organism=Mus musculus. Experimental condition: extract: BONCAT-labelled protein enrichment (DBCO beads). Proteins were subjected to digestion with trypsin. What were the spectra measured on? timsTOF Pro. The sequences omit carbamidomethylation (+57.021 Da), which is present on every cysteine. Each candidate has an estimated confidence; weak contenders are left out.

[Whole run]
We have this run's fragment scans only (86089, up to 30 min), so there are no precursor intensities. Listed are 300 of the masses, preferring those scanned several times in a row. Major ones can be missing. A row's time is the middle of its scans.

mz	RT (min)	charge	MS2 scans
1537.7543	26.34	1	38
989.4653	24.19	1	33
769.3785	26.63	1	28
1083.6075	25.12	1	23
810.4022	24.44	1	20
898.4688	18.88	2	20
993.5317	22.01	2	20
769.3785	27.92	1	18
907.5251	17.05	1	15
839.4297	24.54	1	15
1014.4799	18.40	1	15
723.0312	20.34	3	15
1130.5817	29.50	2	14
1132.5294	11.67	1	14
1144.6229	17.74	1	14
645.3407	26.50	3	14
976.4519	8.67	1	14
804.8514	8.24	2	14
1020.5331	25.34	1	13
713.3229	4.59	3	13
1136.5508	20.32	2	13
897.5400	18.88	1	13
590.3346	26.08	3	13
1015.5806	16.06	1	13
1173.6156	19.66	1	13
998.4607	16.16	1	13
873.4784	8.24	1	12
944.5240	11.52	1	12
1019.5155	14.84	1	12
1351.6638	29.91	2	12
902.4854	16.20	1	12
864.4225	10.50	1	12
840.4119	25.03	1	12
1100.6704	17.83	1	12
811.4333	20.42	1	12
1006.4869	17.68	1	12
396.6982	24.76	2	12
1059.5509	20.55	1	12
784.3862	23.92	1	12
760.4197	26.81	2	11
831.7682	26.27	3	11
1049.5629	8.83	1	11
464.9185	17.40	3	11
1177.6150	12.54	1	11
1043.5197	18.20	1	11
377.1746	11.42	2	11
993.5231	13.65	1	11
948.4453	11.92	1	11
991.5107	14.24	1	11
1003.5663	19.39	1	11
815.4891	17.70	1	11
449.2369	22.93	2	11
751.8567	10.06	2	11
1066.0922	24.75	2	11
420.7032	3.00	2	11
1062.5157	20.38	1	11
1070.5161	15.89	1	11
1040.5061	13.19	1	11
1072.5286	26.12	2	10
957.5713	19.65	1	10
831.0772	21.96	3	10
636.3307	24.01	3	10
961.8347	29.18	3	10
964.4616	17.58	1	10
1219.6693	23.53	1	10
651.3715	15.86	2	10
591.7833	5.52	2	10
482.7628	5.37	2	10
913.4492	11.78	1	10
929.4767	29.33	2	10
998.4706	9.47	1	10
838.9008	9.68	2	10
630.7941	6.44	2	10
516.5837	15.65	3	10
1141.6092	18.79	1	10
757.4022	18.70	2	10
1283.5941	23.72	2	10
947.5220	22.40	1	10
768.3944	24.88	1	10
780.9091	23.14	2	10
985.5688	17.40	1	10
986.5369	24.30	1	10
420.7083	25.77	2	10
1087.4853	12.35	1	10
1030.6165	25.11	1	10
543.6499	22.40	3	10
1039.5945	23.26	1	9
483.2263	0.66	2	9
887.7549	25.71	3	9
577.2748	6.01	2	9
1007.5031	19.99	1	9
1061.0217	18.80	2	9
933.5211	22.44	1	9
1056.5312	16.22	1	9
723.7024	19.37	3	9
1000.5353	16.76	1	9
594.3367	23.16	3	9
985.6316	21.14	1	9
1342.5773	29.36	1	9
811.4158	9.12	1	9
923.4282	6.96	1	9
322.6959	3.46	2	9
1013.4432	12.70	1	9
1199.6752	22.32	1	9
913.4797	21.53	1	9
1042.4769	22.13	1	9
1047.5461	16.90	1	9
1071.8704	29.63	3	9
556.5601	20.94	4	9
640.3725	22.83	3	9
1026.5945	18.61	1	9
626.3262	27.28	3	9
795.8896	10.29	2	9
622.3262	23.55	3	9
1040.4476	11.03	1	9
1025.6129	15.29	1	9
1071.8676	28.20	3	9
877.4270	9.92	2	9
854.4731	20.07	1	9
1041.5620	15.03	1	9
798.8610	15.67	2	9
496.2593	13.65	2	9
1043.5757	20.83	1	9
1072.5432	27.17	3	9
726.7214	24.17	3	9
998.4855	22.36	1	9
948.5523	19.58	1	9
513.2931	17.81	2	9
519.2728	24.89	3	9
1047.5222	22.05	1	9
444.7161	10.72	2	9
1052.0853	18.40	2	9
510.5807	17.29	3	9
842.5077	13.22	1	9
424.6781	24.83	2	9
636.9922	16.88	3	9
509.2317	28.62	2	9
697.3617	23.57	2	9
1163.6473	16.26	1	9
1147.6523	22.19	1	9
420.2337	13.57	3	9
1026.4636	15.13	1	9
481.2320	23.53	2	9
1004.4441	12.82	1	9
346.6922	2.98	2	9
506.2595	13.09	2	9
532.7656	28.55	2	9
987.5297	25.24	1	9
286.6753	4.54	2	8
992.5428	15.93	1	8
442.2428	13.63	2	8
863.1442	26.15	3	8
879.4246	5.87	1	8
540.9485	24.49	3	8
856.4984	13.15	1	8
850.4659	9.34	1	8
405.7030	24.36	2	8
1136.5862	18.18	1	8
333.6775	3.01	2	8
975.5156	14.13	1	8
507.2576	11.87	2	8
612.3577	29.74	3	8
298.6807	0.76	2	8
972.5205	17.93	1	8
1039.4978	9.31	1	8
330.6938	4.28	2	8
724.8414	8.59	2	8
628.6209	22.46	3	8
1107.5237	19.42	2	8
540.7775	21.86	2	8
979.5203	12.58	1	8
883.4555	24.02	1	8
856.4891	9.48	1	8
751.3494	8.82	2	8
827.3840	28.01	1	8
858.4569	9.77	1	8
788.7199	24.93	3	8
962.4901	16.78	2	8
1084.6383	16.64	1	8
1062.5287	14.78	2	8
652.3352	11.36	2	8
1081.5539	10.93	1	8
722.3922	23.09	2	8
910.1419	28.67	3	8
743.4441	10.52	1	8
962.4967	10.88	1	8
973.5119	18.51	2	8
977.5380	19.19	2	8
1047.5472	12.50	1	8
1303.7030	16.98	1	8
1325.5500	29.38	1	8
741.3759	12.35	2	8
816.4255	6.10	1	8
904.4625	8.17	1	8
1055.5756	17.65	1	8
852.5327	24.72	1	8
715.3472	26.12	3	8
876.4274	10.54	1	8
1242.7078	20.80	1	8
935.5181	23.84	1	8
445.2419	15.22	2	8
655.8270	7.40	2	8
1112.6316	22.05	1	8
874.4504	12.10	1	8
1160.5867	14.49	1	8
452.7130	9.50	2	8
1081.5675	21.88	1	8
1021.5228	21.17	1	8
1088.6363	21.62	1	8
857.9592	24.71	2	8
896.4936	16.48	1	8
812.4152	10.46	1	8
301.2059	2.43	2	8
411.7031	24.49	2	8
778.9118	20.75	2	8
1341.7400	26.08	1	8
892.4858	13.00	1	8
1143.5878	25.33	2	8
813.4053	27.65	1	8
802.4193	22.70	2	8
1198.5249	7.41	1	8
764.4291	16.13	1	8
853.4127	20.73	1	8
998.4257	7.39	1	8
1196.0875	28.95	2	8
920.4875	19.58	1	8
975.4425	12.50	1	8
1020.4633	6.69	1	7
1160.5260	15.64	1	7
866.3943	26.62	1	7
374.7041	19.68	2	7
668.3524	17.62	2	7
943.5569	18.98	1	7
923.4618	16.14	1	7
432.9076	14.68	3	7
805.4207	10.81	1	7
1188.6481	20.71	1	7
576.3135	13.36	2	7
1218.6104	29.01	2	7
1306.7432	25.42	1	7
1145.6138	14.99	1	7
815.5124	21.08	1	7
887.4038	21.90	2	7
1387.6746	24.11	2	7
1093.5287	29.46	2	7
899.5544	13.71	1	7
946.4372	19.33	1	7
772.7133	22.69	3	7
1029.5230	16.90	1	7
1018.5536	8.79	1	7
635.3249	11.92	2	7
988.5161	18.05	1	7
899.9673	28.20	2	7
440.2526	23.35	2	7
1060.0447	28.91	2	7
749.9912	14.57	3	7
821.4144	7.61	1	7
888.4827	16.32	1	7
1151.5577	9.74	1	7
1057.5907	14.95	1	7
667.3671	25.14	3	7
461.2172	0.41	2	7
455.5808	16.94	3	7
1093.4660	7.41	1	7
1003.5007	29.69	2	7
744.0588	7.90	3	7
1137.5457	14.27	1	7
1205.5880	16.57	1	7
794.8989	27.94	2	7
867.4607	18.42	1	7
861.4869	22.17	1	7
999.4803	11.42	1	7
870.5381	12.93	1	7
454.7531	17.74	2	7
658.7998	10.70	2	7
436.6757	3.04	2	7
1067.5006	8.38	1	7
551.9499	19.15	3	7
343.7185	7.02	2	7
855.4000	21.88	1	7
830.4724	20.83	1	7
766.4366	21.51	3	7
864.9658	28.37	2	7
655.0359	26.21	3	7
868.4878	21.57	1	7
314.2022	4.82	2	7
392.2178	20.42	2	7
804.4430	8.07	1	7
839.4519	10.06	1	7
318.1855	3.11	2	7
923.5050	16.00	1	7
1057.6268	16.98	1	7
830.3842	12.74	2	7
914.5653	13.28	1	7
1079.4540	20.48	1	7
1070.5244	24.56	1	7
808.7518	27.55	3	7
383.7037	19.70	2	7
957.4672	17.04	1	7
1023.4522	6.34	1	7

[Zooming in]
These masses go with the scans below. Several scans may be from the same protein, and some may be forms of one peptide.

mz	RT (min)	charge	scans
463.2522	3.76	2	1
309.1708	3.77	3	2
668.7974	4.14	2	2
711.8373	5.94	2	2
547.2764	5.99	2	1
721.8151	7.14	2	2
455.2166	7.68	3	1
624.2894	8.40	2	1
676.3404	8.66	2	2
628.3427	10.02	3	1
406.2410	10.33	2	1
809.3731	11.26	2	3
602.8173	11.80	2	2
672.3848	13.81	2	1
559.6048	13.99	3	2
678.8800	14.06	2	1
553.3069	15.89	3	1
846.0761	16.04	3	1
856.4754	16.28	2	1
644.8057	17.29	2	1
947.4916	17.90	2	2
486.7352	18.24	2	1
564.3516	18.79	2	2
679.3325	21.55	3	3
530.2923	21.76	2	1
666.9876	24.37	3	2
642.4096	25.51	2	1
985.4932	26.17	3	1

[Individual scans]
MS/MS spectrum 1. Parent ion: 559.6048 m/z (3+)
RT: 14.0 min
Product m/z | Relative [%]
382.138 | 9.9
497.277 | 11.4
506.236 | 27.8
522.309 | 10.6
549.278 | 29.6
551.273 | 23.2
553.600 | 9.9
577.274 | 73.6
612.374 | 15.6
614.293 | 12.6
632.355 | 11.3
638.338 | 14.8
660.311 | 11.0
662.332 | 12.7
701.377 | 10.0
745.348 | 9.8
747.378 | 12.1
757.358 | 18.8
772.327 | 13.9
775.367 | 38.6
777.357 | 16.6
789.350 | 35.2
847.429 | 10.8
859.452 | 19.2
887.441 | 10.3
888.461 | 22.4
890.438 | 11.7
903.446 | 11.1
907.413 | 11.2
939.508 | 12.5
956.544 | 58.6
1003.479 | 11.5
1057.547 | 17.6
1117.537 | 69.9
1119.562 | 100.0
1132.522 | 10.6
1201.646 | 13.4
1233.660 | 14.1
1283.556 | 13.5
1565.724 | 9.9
Explained peaks: internal EDH (382.138), b4 (506.236), a5 (549.278), precursor-H2O+++ (553.600), b5 (577.274), y5 (660.311), a7 (747.378), b7-H2O (757.358), y6-NH3 (772.327), b7 (775.367), y6 (789.350), b8 (888.461), y8 (1003.479), b10 (1132.522)
Best hit: RDFSAPTLEDHFNK
Certainty: confident
Protein: Microfibrillar-associated protein 1A (Mfap1a, C0HKD8)

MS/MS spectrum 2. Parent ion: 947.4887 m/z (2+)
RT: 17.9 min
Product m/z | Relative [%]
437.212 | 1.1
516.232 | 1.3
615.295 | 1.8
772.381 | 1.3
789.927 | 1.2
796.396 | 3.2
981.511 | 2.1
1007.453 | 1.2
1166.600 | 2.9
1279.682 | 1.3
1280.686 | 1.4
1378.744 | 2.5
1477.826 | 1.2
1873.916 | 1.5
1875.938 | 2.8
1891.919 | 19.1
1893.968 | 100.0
Explained peaks: y3 (437.212), b5 (516.232), b6 (615.295), y14++ (789.927), y6 (796.396), y8 (981.511), y10 (1166.600), y11 (1279.682), y11 M+1 (1280.686), y12 (1378.744), y13 (1477.826), precursor (1893.968)
Best hit: GEETVVIGQGKPYVFDR
Certainty: probable
Protein: Kinesin heavy chain isoform 5C (Kif5c, P28738)

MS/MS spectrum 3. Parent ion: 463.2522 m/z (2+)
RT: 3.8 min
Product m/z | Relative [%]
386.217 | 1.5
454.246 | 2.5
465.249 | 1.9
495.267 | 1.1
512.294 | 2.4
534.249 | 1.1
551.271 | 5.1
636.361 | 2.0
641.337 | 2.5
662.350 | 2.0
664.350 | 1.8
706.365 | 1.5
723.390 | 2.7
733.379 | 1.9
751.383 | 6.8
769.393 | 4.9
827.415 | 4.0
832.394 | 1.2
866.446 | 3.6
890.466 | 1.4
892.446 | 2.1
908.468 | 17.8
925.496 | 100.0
Explained peaks: a3 (386.217), precursor-H2O++ (454.246), y4-NH3 (495.267), y4 (512.294), b4 (551.271), a5 (636.361), y5 (641.337), b5 (664.350), a6 (723.390), b6-H2O (733.379), b6 (751.383), y6 (769.393), precursor (925.496)
Best hit: RQEHLSR
Certainty: confident
Protein: Prickle-like protein 2 (Prickle2, Q80Y24)

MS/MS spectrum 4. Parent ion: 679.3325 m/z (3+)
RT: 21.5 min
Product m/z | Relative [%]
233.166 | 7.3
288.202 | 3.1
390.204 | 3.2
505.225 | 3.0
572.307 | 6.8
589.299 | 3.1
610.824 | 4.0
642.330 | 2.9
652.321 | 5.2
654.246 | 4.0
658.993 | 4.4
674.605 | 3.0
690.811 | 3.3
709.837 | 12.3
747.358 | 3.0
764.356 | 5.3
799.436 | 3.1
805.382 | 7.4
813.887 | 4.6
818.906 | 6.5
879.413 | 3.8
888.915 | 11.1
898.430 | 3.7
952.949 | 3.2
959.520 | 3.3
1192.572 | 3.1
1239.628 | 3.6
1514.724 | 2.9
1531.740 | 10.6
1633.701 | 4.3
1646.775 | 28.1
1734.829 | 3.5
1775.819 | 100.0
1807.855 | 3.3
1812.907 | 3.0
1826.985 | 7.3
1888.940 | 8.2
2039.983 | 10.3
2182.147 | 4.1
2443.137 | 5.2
Explained peaks: a2 (233.166), y2 (288.202), b3 (390.204), b4 (505.225), y10++ (652.321), y11++ (709.837), y6 (805.382), y14-H2O++ (879.413), y12-NH3 (1514.724), y12 (1531.740), y13 (1646.775), y14 (1775.819)
Best hit: FIEDLDENRVWESDIR
Certainty: confident
Protein: Interleukin-1 receptor accessory protein-like 1 (Il1rapl1, B1ASU0)

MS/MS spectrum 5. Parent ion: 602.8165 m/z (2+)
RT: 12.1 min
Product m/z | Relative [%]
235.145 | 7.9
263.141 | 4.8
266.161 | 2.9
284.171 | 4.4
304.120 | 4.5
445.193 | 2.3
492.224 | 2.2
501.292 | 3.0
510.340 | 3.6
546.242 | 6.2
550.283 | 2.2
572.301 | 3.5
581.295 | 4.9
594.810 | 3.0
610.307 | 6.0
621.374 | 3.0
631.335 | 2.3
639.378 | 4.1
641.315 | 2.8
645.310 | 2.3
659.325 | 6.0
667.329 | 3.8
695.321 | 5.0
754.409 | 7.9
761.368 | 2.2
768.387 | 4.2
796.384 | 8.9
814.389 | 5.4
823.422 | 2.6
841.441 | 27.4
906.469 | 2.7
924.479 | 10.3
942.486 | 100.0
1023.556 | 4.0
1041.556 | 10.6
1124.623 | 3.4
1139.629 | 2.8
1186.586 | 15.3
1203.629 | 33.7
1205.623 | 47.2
Explained peaks: a2 (235.145), b2 (263.141), y2-H2O (266.161), y2 (284.171), internal SDEL (445.193), y4 (510.340), y5-H2O (621.374), y5 (639.378), y6 (754.409), y7-H2O (823.422), y7 (841.441), y8-H2O (924.479), y8 (942.486), y9-H2O (1023.556), y9 (1041.556)
Best hit: YVTSDELLHK
Certainty: confident
Protein: Prickle-like protein 2 (Prickle2, Q80Y24)

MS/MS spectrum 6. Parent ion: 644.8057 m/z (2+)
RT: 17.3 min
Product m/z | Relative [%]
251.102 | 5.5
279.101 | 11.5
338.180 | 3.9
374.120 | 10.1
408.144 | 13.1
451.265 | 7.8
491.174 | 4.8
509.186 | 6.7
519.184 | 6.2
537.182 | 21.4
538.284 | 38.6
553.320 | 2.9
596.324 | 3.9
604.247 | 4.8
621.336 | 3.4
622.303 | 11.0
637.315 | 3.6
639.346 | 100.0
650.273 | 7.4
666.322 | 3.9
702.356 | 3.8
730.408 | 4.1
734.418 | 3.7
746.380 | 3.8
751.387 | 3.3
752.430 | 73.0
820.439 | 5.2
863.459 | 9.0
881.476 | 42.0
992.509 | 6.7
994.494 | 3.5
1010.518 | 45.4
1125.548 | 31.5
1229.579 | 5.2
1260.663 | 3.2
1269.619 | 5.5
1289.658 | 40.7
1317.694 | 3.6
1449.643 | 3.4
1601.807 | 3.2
Explained peaks: a2 (251.102), b2 (279.101), y2 (338.180), internal DEE (374.120), b3 (408.144), y3 (451.265), a4 (509.186), b4 (537.182), y5-H2O (621.336), y5 (639.346), b5 (650.273), y6-H2O (734.418), y6 (752.430), y7-H2O (863.459), y7 (881.476), y8-H2O (992.509), y8 (1010.518), y9 (1125.548)
Best hit: YDEEITSLYR
Certainty: confident
Protein: Kinesin heavy chain isoform 5C (Kif5c, P28738)

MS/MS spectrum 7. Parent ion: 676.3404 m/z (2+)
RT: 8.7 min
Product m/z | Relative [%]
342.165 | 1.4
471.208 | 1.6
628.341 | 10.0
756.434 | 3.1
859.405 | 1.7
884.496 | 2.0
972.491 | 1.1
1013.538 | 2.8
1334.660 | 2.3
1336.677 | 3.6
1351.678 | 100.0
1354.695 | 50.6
Explained peaks: b8-H2O (859.405), y9-NH3 (972.491), precursor (1351.678)
Best hit: SFQESLGQGSRR
Certainty: possible
Protein: Prickle-like protein 2 (Prickle2, Q80Y24), if the peptide is right

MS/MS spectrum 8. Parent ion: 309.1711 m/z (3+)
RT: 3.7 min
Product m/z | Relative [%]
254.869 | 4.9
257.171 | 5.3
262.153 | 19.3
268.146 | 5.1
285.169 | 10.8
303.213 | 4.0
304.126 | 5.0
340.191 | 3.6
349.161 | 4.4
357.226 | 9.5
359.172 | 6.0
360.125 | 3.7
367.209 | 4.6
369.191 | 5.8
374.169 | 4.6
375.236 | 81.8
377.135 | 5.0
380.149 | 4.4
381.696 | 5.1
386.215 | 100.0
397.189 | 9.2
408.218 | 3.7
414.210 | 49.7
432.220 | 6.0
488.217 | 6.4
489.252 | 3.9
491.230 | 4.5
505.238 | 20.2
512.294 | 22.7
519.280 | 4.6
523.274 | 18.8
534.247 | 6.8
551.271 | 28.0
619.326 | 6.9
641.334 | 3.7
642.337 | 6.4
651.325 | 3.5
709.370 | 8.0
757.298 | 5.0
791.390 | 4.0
Same neutral mass as scan 3, in a different charge state and at about the same time. Shared peaks include that scan's b4, y4 and y5.
Explained peaks: a2 (257.171), y2 (262.153), b2 (285.169), y3-H2O (357.226), y3 (375.236), a3 (386.215), b3-NH3 (397.189), b3 (414.210), y4 (512.294), a4 (523.274), b4-NH3 (534.247), b4 (551.271), y5 (641.334)
Best hit: RQEHLSR
Certainty: probable
Protein: Prickle-like protein 2 (Prickle2, Q80Y24)

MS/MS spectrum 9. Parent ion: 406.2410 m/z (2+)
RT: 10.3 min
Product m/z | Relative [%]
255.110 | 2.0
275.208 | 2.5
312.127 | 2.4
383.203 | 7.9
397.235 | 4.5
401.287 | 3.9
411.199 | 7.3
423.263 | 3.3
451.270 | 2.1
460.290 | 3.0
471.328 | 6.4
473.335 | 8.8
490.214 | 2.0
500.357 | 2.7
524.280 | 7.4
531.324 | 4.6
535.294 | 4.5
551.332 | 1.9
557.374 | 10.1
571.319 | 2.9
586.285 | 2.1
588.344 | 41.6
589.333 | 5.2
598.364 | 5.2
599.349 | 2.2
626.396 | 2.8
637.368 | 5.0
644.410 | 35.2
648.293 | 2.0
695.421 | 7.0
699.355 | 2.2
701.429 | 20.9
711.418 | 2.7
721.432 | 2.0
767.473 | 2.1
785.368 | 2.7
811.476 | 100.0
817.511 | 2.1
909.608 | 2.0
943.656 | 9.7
Explained peaks: no assignments
Best hit: no reliable match

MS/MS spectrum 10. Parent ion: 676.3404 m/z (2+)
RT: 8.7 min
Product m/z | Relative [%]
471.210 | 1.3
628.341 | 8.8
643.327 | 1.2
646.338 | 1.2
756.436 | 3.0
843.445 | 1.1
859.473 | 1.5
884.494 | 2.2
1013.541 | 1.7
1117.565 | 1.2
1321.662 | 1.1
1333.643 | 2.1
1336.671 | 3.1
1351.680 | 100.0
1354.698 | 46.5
Explained peaks: y6-NH3 (643.327), y8-NH3 (843.445), y10 (1117.565), precursor (1351.680)
Best hit: SFQESLGQGSRR
Certainty: possible
Protein: Prickle-like protein 2 (Prickle2, Q80Y24), if the peptide is right

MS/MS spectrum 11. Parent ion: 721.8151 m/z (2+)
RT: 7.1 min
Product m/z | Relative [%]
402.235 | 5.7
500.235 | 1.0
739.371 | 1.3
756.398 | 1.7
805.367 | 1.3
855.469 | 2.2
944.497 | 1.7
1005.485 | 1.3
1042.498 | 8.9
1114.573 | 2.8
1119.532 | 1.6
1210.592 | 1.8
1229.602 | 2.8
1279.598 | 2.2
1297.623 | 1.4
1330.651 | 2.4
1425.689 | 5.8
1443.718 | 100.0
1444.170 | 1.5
Explained peaks: y6 (805.367), y8 (1005.485), y9 (1119.532)
Best hit: YCNSLDEEEKR
Certainty: probable
Protein: Prickle-like protein 2 (Prickle2, Q80Y24)

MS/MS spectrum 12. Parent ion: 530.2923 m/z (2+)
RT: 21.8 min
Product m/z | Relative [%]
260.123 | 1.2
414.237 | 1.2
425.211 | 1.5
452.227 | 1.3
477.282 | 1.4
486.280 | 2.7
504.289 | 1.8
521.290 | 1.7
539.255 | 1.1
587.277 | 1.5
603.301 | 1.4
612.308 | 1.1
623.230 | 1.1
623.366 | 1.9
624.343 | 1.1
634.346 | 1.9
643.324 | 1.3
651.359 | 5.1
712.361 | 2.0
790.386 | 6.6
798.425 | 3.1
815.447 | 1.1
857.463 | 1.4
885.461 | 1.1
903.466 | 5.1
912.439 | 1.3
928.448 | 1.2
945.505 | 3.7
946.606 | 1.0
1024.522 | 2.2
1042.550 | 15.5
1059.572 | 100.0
Explained peaks: b4-H2O (486.280), b4 (504.289), precursor-H2O++ (521.290), y4-NH3 (539.255), a5 (623.366), y5 (643.324), b5 (651.359), y6 (790.386), b6 (798.425), a7 (857.463), b7 (885.461), y7 (903.466), precursor (1059.572)
Best hit: RLFSFFSR
Certainty: confident
Protein: RILP-like protein 1 (Rilpl1, Q9JJC6)

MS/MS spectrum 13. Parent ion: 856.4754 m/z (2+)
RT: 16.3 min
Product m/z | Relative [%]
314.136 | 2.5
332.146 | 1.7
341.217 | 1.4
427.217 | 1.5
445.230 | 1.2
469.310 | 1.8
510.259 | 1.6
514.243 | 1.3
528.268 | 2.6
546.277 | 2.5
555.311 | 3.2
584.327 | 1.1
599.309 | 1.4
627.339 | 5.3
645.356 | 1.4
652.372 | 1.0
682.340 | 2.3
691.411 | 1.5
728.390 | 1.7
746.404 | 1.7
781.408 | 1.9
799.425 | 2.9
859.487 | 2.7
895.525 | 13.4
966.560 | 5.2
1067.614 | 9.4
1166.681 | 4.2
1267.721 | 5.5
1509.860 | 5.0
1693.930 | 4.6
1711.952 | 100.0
Explained peaks: b3-H2O (314.136), b3 (332.146), y3 (341.217), b4-H2O (427.217), b4 (445.230), y4 (469.310), b5-H2O (528.268), b5 (546.277), internal PLTDK (555.311), b6-H2O (627.339), b6 (645.356), internal PLTDKP (652.372), b7-H2O (728.390), b7 (746.404), b8-H2O (799.425), y8 (895.525), y9 (966.560), y10 (1067.614), y11 (1166.681), y12 (1267.721), y14 (1509.860), precursor (1711.952)
Best hit: TTELTVTAPLTDKPPK
Certainty: confident
Protein: Interleukin-1 receptor accessory protein-like 1 (Il1rapl1, B1ASU0)

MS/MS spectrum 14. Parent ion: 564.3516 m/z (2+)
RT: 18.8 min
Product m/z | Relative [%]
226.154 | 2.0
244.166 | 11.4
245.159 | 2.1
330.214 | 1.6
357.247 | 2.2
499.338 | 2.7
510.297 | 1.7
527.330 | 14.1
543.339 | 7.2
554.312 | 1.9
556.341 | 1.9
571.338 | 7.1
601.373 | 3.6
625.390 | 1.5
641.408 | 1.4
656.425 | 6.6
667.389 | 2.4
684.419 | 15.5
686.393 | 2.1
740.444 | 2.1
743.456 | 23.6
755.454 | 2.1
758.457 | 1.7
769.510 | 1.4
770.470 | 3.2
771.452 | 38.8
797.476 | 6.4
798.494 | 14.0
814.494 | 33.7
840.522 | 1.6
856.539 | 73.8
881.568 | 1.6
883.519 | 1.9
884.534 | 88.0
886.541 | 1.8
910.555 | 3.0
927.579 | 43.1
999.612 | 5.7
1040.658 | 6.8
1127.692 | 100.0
Explained peaks: y2-H2O (226.154), y2 (244.166), y3 (357.247), a5 (499.338), b5 (527.330), y5 (601.373), y6-NH3 (740.444), a7 (743.456), b7 (771.452), y7 (814.494), a8 (856.539), b8 (884.534), y8-NH3 (910.555), y8 (927.579), y9 (1040.658), precursor (1127.692)
Best hit: SLLGRPFLPK
Certainty: confident
Protein: Prickle-like protein 2 (Prickle2, Q80Y24)

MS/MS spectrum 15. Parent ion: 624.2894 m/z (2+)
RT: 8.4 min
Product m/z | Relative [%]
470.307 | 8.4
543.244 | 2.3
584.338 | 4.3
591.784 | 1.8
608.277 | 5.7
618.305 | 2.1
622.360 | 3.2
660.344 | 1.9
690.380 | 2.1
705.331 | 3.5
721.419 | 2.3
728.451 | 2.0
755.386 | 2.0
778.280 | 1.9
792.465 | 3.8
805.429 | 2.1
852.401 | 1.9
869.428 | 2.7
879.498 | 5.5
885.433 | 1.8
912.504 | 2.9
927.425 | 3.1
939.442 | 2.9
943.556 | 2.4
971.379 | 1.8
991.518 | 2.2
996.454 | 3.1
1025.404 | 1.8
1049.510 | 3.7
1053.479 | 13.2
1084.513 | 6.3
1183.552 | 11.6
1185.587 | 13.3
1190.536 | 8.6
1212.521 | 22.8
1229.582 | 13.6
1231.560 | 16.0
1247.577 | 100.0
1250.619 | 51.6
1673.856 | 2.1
Explained peaks: y5 (705.331), y6 (852.401), y7 (939.442), y8 (996.454), y9 (1053.479), y10 (1190.536)
Best hit: GHGGSFIQECR
Certainty: probable
Protein: Prickle-like protein 2 (Prickle2, Q80Y24)

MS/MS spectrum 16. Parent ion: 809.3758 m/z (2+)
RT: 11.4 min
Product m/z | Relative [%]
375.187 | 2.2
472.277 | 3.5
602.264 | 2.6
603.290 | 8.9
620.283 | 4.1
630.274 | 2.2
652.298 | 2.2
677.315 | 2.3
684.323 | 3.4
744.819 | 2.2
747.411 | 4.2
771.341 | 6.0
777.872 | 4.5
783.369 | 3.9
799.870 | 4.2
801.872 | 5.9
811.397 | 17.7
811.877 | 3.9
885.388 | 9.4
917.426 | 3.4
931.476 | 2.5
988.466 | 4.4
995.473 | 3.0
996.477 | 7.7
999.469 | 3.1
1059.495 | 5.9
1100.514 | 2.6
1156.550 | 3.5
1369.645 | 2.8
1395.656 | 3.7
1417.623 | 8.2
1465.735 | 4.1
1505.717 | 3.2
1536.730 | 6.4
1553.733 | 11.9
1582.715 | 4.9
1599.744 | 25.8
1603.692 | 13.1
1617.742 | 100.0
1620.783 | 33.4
Explained peaks: b6-H2O (602.264), b6 (620.283), y11++ (652.298), y5 (684.323), y6 (771.341), y7 (885.388), b9-NH3 (917.426), y10 (1156.550), y12 (1417.623), precursor (1617.742)
Best hit: LSNM(ox)GTLNSSM(ox)QFR
Certainty: probable
Protein: Prickle-like protein 2 (Prickle2, Q80Y24)

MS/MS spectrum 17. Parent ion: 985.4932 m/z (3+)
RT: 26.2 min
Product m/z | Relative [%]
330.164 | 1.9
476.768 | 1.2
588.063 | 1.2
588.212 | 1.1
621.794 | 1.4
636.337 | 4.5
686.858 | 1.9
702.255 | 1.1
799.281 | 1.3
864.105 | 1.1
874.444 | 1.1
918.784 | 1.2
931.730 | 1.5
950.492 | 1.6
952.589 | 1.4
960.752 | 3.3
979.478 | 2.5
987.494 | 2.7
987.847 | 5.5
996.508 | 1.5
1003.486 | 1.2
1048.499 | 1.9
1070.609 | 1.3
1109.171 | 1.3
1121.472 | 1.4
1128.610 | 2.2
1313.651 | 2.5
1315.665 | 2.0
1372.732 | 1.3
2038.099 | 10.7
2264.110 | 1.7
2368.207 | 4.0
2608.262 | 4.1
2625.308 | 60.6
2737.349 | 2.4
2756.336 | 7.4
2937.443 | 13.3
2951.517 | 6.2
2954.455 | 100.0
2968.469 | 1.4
Explained peaks: b3 (330.164), y12++ (636.337), y13++ (686.858), b7-NH3 (799.281), y25+++ (918.784), precursor-H2O+++ (979.478), y13 (1372.732), y19 (2038.099), b21 (2264.110), y22 (2368.207), y24-NH3 (2608.262), y24 (2625.308), y25-NH3 (2737.349), precursor (2954.455)
Best hit: SLEPCDNTPIIDNITPVVDGISAEKEK
Certainty: possible
Protein: Kinesin heavy chain isoform 5C (Kif5c, P28738), if the peptide is right

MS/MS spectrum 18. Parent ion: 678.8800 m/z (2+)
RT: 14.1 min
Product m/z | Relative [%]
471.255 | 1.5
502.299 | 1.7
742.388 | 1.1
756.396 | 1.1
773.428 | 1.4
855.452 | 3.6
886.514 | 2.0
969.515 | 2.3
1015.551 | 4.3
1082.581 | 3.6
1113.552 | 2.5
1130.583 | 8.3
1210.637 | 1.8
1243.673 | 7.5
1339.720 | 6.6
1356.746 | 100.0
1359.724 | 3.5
Explained peaks: y4 (502.299), y6-NH3 (756.396), y6 (773.428), b7 (855.452), y7 (886.514), y8 (1015.551), b9 (1082.581), y9-NH3 (1113.552), y9 (1130.583), b10 (1210.637), y10 (1243.673), precursor (1356.746)
Best hit: IIDEIRDLNQK
Certainty: confident
Protein: Kinesin heavy chain isoform 5C (Kif5c, P28738)

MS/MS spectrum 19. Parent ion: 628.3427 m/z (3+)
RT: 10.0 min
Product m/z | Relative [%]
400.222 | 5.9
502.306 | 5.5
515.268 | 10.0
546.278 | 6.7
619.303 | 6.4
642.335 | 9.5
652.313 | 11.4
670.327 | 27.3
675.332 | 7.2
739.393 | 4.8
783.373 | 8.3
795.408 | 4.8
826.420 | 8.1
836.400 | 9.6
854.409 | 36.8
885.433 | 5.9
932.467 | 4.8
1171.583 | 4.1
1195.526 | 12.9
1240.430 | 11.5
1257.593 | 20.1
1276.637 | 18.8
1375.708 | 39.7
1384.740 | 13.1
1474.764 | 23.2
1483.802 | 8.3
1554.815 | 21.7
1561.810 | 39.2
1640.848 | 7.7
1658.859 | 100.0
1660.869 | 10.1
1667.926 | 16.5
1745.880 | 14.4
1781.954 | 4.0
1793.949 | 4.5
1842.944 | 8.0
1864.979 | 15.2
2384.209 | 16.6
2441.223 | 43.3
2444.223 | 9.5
Explained peaks: b4 (400.222), y8++ (502.306), y11 (1384.740), b13 (1474.764), y12 (1483.802), y13 (1554.815), y14 (1667.926), y15 (1781.954)
Best hit: TNLAVHEDKNRVPYVK
Certainty: probable
Protein: Kinesin heavy chain isoform 5C (Kif5c, P28738)
Probably co-isolated: AGGGRPSSPSPSVVSEKEKEELER, 4+, precursor 628.82. Ions: b8 (670.327), y5 (675.332), b10 (854.409), y7 (932.467), y10 (1276.637), y11 (1375.708), y13 (1561.810), y14 (1658.859), y16 (1842.944), y22 (2384.209), y23 (2441.223)

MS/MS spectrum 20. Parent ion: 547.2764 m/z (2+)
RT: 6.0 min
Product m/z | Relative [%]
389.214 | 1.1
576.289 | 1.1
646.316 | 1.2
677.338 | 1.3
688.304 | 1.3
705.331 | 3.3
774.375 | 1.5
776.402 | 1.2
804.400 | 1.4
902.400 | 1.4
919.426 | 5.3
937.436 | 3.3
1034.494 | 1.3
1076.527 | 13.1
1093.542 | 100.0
Explained peaks: y3 (389.214), b4 (576.289), y5 (646.316), a5 (677.338), b5-NH3 (688.304), b5 (705.331), y6 (774.375), a6 (776.402), b6 (804.400), b7-NH3 (902.400), b7 (919.426), y7 (937.436), precursor (1093.542)
Best hit: RYQQEVDR
Certainty: confident
Protein: Kinesin heavy chain isoform 5C (Kif5c, P28738) (or a close relative)

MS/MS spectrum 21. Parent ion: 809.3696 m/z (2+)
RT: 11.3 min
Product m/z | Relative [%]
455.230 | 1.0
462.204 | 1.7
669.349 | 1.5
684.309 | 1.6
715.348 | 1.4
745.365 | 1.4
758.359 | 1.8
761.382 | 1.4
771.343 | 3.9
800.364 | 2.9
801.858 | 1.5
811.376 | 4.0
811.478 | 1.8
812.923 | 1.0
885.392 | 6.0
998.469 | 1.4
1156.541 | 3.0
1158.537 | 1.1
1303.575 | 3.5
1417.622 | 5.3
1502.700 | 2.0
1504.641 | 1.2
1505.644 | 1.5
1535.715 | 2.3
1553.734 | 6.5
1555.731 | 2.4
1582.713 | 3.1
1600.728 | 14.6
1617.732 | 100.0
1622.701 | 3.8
The same precursor as scan 16 and at about the same time. Recurring here: that scan's y5, y6, y7, y10 and y12.
Explained peaks: b4 (462.204), y5 (684.309), b7-H2O (715.348), y6 (771.343), precursor-H2O++ (800.364), y7 (885.392), y8 (998.469), y10 (1156.541), y11 (1303.575), y12 (1417.622), y13 (1504.641), y13 M+1 (1505.644), precursor (1617.732)
Best hit: LSNM(ox)GTLNSSM(ox)QFR
Certainty: confident
Protein: Prickle-like protein 2 (Prickle2, Q80Y24)

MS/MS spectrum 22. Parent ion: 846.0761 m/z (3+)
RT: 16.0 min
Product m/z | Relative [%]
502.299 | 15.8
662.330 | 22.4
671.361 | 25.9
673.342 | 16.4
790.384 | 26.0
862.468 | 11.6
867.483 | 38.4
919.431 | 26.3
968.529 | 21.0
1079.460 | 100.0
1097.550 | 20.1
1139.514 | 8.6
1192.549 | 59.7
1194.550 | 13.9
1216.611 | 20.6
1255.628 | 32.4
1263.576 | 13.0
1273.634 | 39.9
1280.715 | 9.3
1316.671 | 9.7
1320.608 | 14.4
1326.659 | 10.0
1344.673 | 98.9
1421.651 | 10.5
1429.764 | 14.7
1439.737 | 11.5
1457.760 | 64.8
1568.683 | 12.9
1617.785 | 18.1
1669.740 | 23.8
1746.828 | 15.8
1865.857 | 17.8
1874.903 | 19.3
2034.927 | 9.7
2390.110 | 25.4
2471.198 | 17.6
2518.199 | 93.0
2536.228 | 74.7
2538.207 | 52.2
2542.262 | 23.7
Explained peaks: y5 (502.299), y6 (662.330), b6 (671.361), y7 (790.384), b8 (867.483), y8 (919.431), b9 (968.529), y9 (1079.460), b10-H2O (1097.550), y10 (1192.549), b11 (1216.611), b12-H2O (1255.628), y11 (1263.576), b12 (1273.634), a13 (1316.671), y12 (1320.608), b13-H2O (1326.659), b13 (1344.673), y13 (1421.651), a14 (1429.764), b14-H2O (1439.737), b14 (1457.760), y14 (1568.683), b15 (1617.785), y15 (1669.740), b16 (1746.828), y17 (1865.857), b17 (1874.903), b18 (2034.927), b22 (2390.110)
Best hit: GNVRPFPVTM(ox)TGAICEQCGGQIK
Certainty: confident
Protein: Prickle-like protein 2 (Prickle2, Q80Y24)

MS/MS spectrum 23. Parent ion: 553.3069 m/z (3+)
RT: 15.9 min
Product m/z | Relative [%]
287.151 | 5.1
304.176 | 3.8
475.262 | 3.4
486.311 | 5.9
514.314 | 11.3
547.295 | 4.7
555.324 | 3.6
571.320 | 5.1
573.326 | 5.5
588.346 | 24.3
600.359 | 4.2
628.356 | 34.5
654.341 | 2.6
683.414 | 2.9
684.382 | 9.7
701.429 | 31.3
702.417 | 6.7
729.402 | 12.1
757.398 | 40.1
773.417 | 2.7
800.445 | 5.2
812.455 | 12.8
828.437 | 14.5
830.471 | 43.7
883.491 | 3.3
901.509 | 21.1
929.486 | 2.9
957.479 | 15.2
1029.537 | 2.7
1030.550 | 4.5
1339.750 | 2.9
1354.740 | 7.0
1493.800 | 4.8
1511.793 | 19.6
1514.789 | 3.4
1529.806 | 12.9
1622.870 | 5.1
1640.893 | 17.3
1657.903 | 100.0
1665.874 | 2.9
Explained peaks: b2-NH3 (287.151), b2 (304.176), y4 (475.262), b4 (514.314), y5-NH3 (571.320), y5 (588.346), a5 (600.359), b5 (628.356), y6-H2O (683.414), y6 (701.429), a6 (729.402), b6 (757.398), a7 (800.445), y7-H2O (812.455), b7 (828.437), y7 (830.471), y8-H2O (883.491), y8 (901.509), a8 (929.486), b8 (957.479), y9 (1030.550), b11 (1339.750), y12 (1354.740), b13 (1511.793), precursor (1657.903)
Best hit: FRPLNEAEILRGDK
Certainty: confident
Protein: Kinesin heavy chain isoform 5C (Kif5c, P28738)

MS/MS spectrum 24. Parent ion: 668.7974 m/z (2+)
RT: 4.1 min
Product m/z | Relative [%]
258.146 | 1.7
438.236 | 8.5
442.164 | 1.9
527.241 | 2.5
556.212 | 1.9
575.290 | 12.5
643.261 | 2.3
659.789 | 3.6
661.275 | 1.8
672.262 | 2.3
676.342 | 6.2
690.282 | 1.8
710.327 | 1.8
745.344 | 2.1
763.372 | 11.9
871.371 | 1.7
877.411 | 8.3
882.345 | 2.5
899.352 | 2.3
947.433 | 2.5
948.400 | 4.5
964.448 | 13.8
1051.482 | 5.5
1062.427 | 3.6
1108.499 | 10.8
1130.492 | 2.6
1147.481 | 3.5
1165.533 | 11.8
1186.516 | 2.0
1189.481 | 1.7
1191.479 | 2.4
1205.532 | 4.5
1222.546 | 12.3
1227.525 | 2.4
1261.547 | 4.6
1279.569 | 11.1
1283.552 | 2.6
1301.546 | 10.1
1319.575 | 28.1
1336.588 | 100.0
Explained peaks: y2-NH3 (258.146), y3 (438.236), b7-H2O (442.164), b8-H2O (556.212), y4 (575.290), precursor-H2O++ (659.789), y5 (676.342), y6 (763.372), a11 (871.371), y7 (877.411), b11-NH3 (882.345), b11 (899.352), y8-NH3 (947.433), y8 (964.448), y9 (1051.482), b12 (1062.427), y10 (1108.499), y11 (1165.533), y12-NH3 (1205.532), y12 (1222.546), y13-H2O (1261.547), y13 (1279.569), precursor (1336.588)
Best hit: GGGGGSSNSTHYQK
Certainty: confident
Protein: Kinesin heavy chain isoform 5C (Kif5c, P28738)

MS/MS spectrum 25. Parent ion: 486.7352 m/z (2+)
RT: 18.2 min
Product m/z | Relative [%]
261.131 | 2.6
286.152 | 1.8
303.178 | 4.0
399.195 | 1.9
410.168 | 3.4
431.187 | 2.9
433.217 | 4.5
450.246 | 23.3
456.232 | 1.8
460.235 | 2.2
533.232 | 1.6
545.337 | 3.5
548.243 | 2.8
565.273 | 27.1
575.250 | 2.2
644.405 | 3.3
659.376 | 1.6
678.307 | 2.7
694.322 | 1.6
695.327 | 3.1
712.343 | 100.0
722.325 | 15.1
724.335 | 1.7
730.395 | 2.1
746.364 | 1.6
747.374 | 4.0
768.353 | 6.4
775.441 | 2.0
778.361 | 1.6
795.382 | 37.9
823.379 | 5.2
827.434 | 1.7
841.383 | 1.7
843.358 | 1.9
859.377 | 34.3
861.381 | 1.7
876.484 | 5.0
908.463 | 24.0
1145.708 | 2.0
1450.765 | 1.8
Explained peaks: y2-NH3 (286.152), y2 (303.178), internal FDF (410.168), y3-NH3 (433.217), y3 (450.246), y4-NH3 (548.243), y4 (565.273), y5 (712.343), y6-CH4SO (795.382), y6 (859.377)
Best hit: LM(ox)FDFQR
Certainty: confident
Protein: Prickle-like protein 2 (Prickle2, Q80Y24)

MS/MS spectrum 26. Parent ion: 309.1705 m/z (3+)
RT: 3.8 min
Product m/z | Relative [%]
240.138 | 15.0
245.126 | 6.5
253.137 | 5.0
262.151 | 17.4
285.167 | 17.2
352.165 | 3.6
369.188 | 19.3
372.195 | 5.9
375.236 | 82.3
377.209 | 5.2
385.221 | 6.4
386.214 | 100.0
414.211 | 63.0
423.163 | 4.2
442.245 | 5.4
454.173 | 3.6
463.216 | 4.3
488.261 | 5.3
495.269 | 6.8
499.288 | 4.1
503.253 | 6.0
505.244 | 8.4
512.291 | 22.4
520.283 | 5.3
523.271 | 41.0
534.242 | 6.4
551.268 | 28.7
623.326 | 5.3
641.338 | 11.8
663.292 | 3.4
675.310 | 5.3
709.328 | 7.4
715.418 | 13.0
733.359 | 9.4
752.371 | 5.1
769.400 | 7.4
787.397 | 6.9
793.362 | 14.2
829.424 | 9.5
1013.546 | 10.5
Same neutral mass as scan 3, at another charge and at about the same time. Shared peaks include scan 3's b4, y4, y5 and y6.
Explained peaks: y2-NH3 (245.126), y2 (262.151), b2 (285.167), y3 (375.236), a3 (386.214), b3 (414.211), y4-NH3 (495.269), y4 (512.291), a4 (523.271), b4-NH3 (534.242), b4 (551.268), y5-H2O (623.326), y5 (641.338), y6-NH3 (752.371), y6 (769.400)
Best hit: RQEHLSR
Certainty: confident
Protein: Prickle-like protein 2 (Prickle2, Q80Y24)

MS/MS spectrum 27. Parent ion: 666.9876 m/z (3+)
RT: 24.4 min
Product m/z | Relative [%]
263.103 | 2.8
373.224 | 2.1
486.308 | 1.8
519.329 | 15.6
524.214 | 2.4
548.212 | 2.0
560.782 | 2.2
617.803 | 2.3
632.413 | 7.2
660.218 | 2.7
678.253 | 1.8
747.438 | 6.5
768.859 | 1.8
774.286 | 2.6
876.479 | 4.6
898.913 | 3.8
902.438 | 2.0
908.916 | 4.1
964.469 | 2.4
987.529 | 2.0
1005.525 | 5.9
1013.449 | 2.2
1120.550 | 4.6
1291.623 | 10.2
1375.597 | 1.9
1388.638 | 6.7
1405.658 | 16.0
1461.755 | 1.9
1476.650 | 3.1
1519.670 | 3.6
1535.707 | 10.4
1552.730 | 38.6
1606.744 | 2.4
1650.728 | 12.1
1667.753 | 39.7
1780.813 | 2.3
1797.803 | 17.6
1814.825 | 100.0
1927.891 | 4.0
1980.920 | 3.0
Explained peaks: internal FD (263.103), internal PFK (373.224), internal LPFK (486.308), y4 (519.329), internal FDFN (524.214), y9++ (560.782), y10++ (617.803), y5 (632.413), y6 (747.438), y7 (876.479), y15-H2O++ (898.913), y16++ (964.469), y8 (1005.525), y9 (1120.550), y11 (1291.623), y12-NH3 (1388.638), y12 (1405.658), y13-NH3 (1535.707), y13 (1552.730), y14-NH3 (1650.728), y14 (1667.753), y15-NH3 (1797.803), y15 (1814.825), y16 (1927.891)
Best hit: ALFDFNGNDEEDLPFKK
Certainty: confident
Protein: Adapter molecule crk (Crk, Q64010)

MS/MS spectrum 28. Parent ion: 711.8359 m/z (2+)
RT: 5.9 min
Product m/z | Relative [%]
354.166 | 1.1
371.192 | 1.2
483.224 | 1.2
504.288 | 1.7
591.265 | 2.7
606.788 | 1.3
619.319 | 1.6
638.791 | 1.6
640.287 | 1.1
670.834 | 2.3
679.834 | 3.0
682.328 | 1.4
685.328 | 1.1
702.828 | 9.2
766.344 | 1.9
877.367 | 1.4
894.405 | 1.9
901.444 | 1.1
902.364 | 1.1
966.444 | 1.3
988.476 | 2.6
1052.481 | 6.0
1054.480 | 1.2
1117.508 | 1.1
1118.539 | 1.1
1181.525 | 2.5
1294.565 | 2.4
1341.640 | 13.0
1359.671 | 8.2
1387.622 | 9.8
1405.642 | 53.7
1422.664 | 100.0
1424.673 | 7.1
Explained peaks: b3-NH3 (354.166), b3 (371.192), y8++ (483.224), y4 (504.288), y10++ (591.265), y5 (619.319), b11++ (638.791), b6-NH3 (640.287), precursor-CH4SO++ (679.834), precursor-H2O++ (702.828), y6 (766.344), y7-NH3 (877.367), y7 (894.405), y8-CH4SO (901.444), b8-NH3 (902.364), y9-CH4SO (988.476), y9 (1052.481), y10 (1181.525), precursor (1422.664)
Best hit: QLESAQM(ox)DSNRK
Certainty: probable
Protein: Kinesin heavy chain isoform 5C (Kif5c, P28738)

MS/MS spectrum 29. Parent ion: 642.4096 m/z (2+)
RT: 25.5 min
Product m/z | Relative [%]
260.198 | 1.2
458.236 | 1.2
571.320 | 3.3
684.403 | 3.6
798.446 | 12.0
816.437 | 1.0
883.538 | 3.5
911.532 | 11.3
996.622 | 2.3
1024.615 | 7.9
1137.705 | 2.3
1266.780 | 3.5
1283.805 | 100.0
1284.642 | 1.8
Explained peaks: y2 (260.198), b4 (458.236), b5 (571.320), b6 (684.403), b7 (798.446), a8 (883.538), b8 (911.532), a9 (996.622), b9 (1024.615), b10 (1137.705), precursor (1283.805)
Best hit: RATEILNLLLK
Certainty: confident
Protein: Kinesin heavy chain isoform 5C (Kif5c, P28738)

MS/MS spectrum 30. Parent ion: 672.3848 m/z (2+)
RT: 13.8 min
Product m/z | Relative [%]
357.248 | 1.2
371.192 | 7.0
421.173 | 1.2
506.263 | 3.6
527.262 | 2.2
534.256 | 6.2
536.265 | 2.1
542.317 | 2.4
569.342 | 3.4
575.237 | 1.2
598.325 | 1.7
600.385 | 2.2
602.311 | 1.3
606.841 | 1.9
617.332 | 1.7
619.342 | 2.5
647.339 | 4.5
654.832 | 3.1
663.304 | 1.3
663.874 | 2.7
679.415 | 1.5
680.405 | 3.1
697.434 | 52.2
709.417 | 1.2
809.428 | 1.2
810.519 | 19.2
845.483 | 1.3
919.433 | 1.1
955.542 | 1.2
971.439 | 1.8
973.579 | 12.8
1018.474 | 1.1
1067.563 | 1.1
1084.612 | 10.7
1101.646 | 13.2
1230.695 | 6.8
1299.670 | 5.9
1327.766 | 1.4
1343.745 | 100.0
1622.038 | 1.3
Explained peaks: y3 (357.248), b3 (371.192), internal EQY (421.173), a4 (506.263), b4 (534.256), y9-H2O++ (542.317), y5 (600.385), y10-H2O++ (606.841), a5 (619.342), b5 (647.339), precursor-NH3++ (663.874), y6-H2O (679.415), y6-NH3 (680.405), y6 (697.434), y7 (810.519), y8 (973.579), b9-NH3 (1067.563), y9-NH3 (1084.612), y9 (1101.646), y10 (1230.695)
Best hit: LEQYLPSRPLK
Certainty: confident
Protein: Choline/ethanolamine kinase (Chkb, O55229)

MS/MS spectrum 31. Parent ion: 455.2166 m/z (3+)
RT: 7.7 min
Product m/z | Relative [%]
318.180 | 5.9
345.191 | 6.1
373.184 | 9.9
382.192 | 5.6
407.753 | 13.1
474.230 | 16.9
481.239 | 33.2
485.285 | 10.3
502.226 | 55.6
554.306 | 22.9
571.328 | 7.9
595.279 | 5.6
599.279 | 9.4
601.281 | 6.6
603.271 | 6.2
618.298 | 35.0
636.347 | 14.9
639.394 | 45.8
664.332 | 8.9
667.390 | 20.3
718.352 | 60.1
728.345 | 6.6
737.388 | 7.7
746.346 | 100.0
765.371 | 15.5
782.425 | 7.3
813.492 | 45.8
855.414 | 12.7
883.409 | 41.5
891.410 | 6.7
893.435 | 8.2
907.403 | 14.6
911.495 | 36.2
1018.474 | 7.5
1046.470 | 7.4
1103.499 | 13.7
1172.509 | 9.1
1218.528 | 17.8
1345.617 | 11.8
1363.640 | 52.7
Explained peaks: y3 (318.180), a3 (345.191), b3 (373.184), a4 (474.230), y4 (481.239), b4 (502.226), b5 (599.279), y5-NH3 (601.281), y5 (618.298), a6 (718.352), b6-H2O (728.345), b6 (746.346), y6 (765.371), a7 (855.414), b7 (883.409), a8 (1018.474), b8 (1046.470), b9 (1103.499), precursor (1363.640)
Best hit: SREEPFHYGNK
Certainty: confident
Protein: Prickle-like protein 2 (Prickle2, Q80Y24)

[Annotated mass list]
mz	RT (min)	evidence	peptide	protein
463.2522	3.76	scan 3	RQEHLSR	Prickle2
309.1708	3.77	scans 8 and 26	RQEHLSR	Prickle2
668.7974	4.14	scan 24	GGGGGSSNSTHYQK	Kif5c
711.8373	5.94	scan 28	QLESAQM(ox)DSNRK	Kif5c
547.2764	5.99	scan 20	RYQQEVDR	Kif5c (or a close relative)
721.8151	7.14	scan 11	YCNSLDEEEKR	Prickle2
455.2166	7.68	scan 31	SREEPFHYGNK	Prickle2
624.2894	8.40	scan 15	GHGGSFIQECR	Prickle2
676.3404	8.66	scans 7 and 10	SFQESLGQGSRR (uncertain)	Prickle2, if the peptide is right
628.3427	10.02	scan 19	TNLAVHEDKNRVPYVK	Kif5c
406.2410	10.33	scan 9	unassigned	-
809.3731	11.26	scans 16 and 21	LSNM(ox)GTLNSSM(ox)QFR	Prickle2
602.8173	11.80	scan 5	YVTSDELLHK	Prickle2
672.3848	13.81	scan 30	LEQYLPSRPLK	Chkb
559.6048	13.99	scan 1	RDFSAPTLEDHFNK	Mfap1a
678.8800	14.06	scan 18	IIDEIRDLNQK	Kif5c
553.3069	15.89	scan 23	FRPLNEAEILRGDK	Kif5c
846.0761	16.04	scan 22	GNVRPFPVTM(ox)TGAICEQCGGQIK	Prickle2
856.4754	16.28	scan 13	TTELTVTAPLTDKPPK	Il1rapl1
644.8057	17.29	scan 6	YDEEITSLYR	Kif5c
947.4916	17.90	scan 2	GEETVVIGQGKPYVFDR	Kif5c
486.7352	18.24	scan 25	LM(ox)FDFQR	Prickle2
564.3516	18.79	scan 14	SLLGRPFLPK	Prickle2
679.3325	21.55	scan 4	FIEDLDENRVWESDIR	Il1rapl1
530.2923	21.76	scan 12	RLFSFFSR	Rilpl1
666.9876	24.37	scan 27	ALFDFNGNDEEDLPFKK	Crk
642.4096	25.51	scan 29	RATEILNLLLK	Kif5c
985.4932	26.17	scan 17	SLEPCDNTPIIDNITPVVDGISAEKEK (uncertain)	Kif5c, if the peptide is right

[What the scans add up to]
- Scans 2, 6, 18, 19, 20, 23, 24, 28 and 29: 9 peptides of Kinesin heavy chain isoform 5C (Kif5c, P28738). These scans cover residues 15-28, 35-51, 152-167, 416-425, 545-555, 606-617, 730-740, 895-902 and 943-956 of its 956 residues. 1 of the peptides could also come from a close relative. Scan 17 may belong here too.
- Scans 3, 5, 8, 11, 14, 15, 16, 21, 22, 25, 26 and 31: 9 peptides of Prickle-like protein 2 (Prickle2, Q80Y24). These scans cover residues 16-22, 89-99, 116-138, 291-300, 396-406, 459-469, 564-570, 588-601 and 804-813 of its 845 residues. Scans 7 and 10 may belong here too.
- Scans 4 and 13: 2 peptides of Interleukin-1 receptor accessory protein-like 1 (Il1rapl1, B1ASU0). These scans cover residues 228-243 and 289-304 of its 696 residues.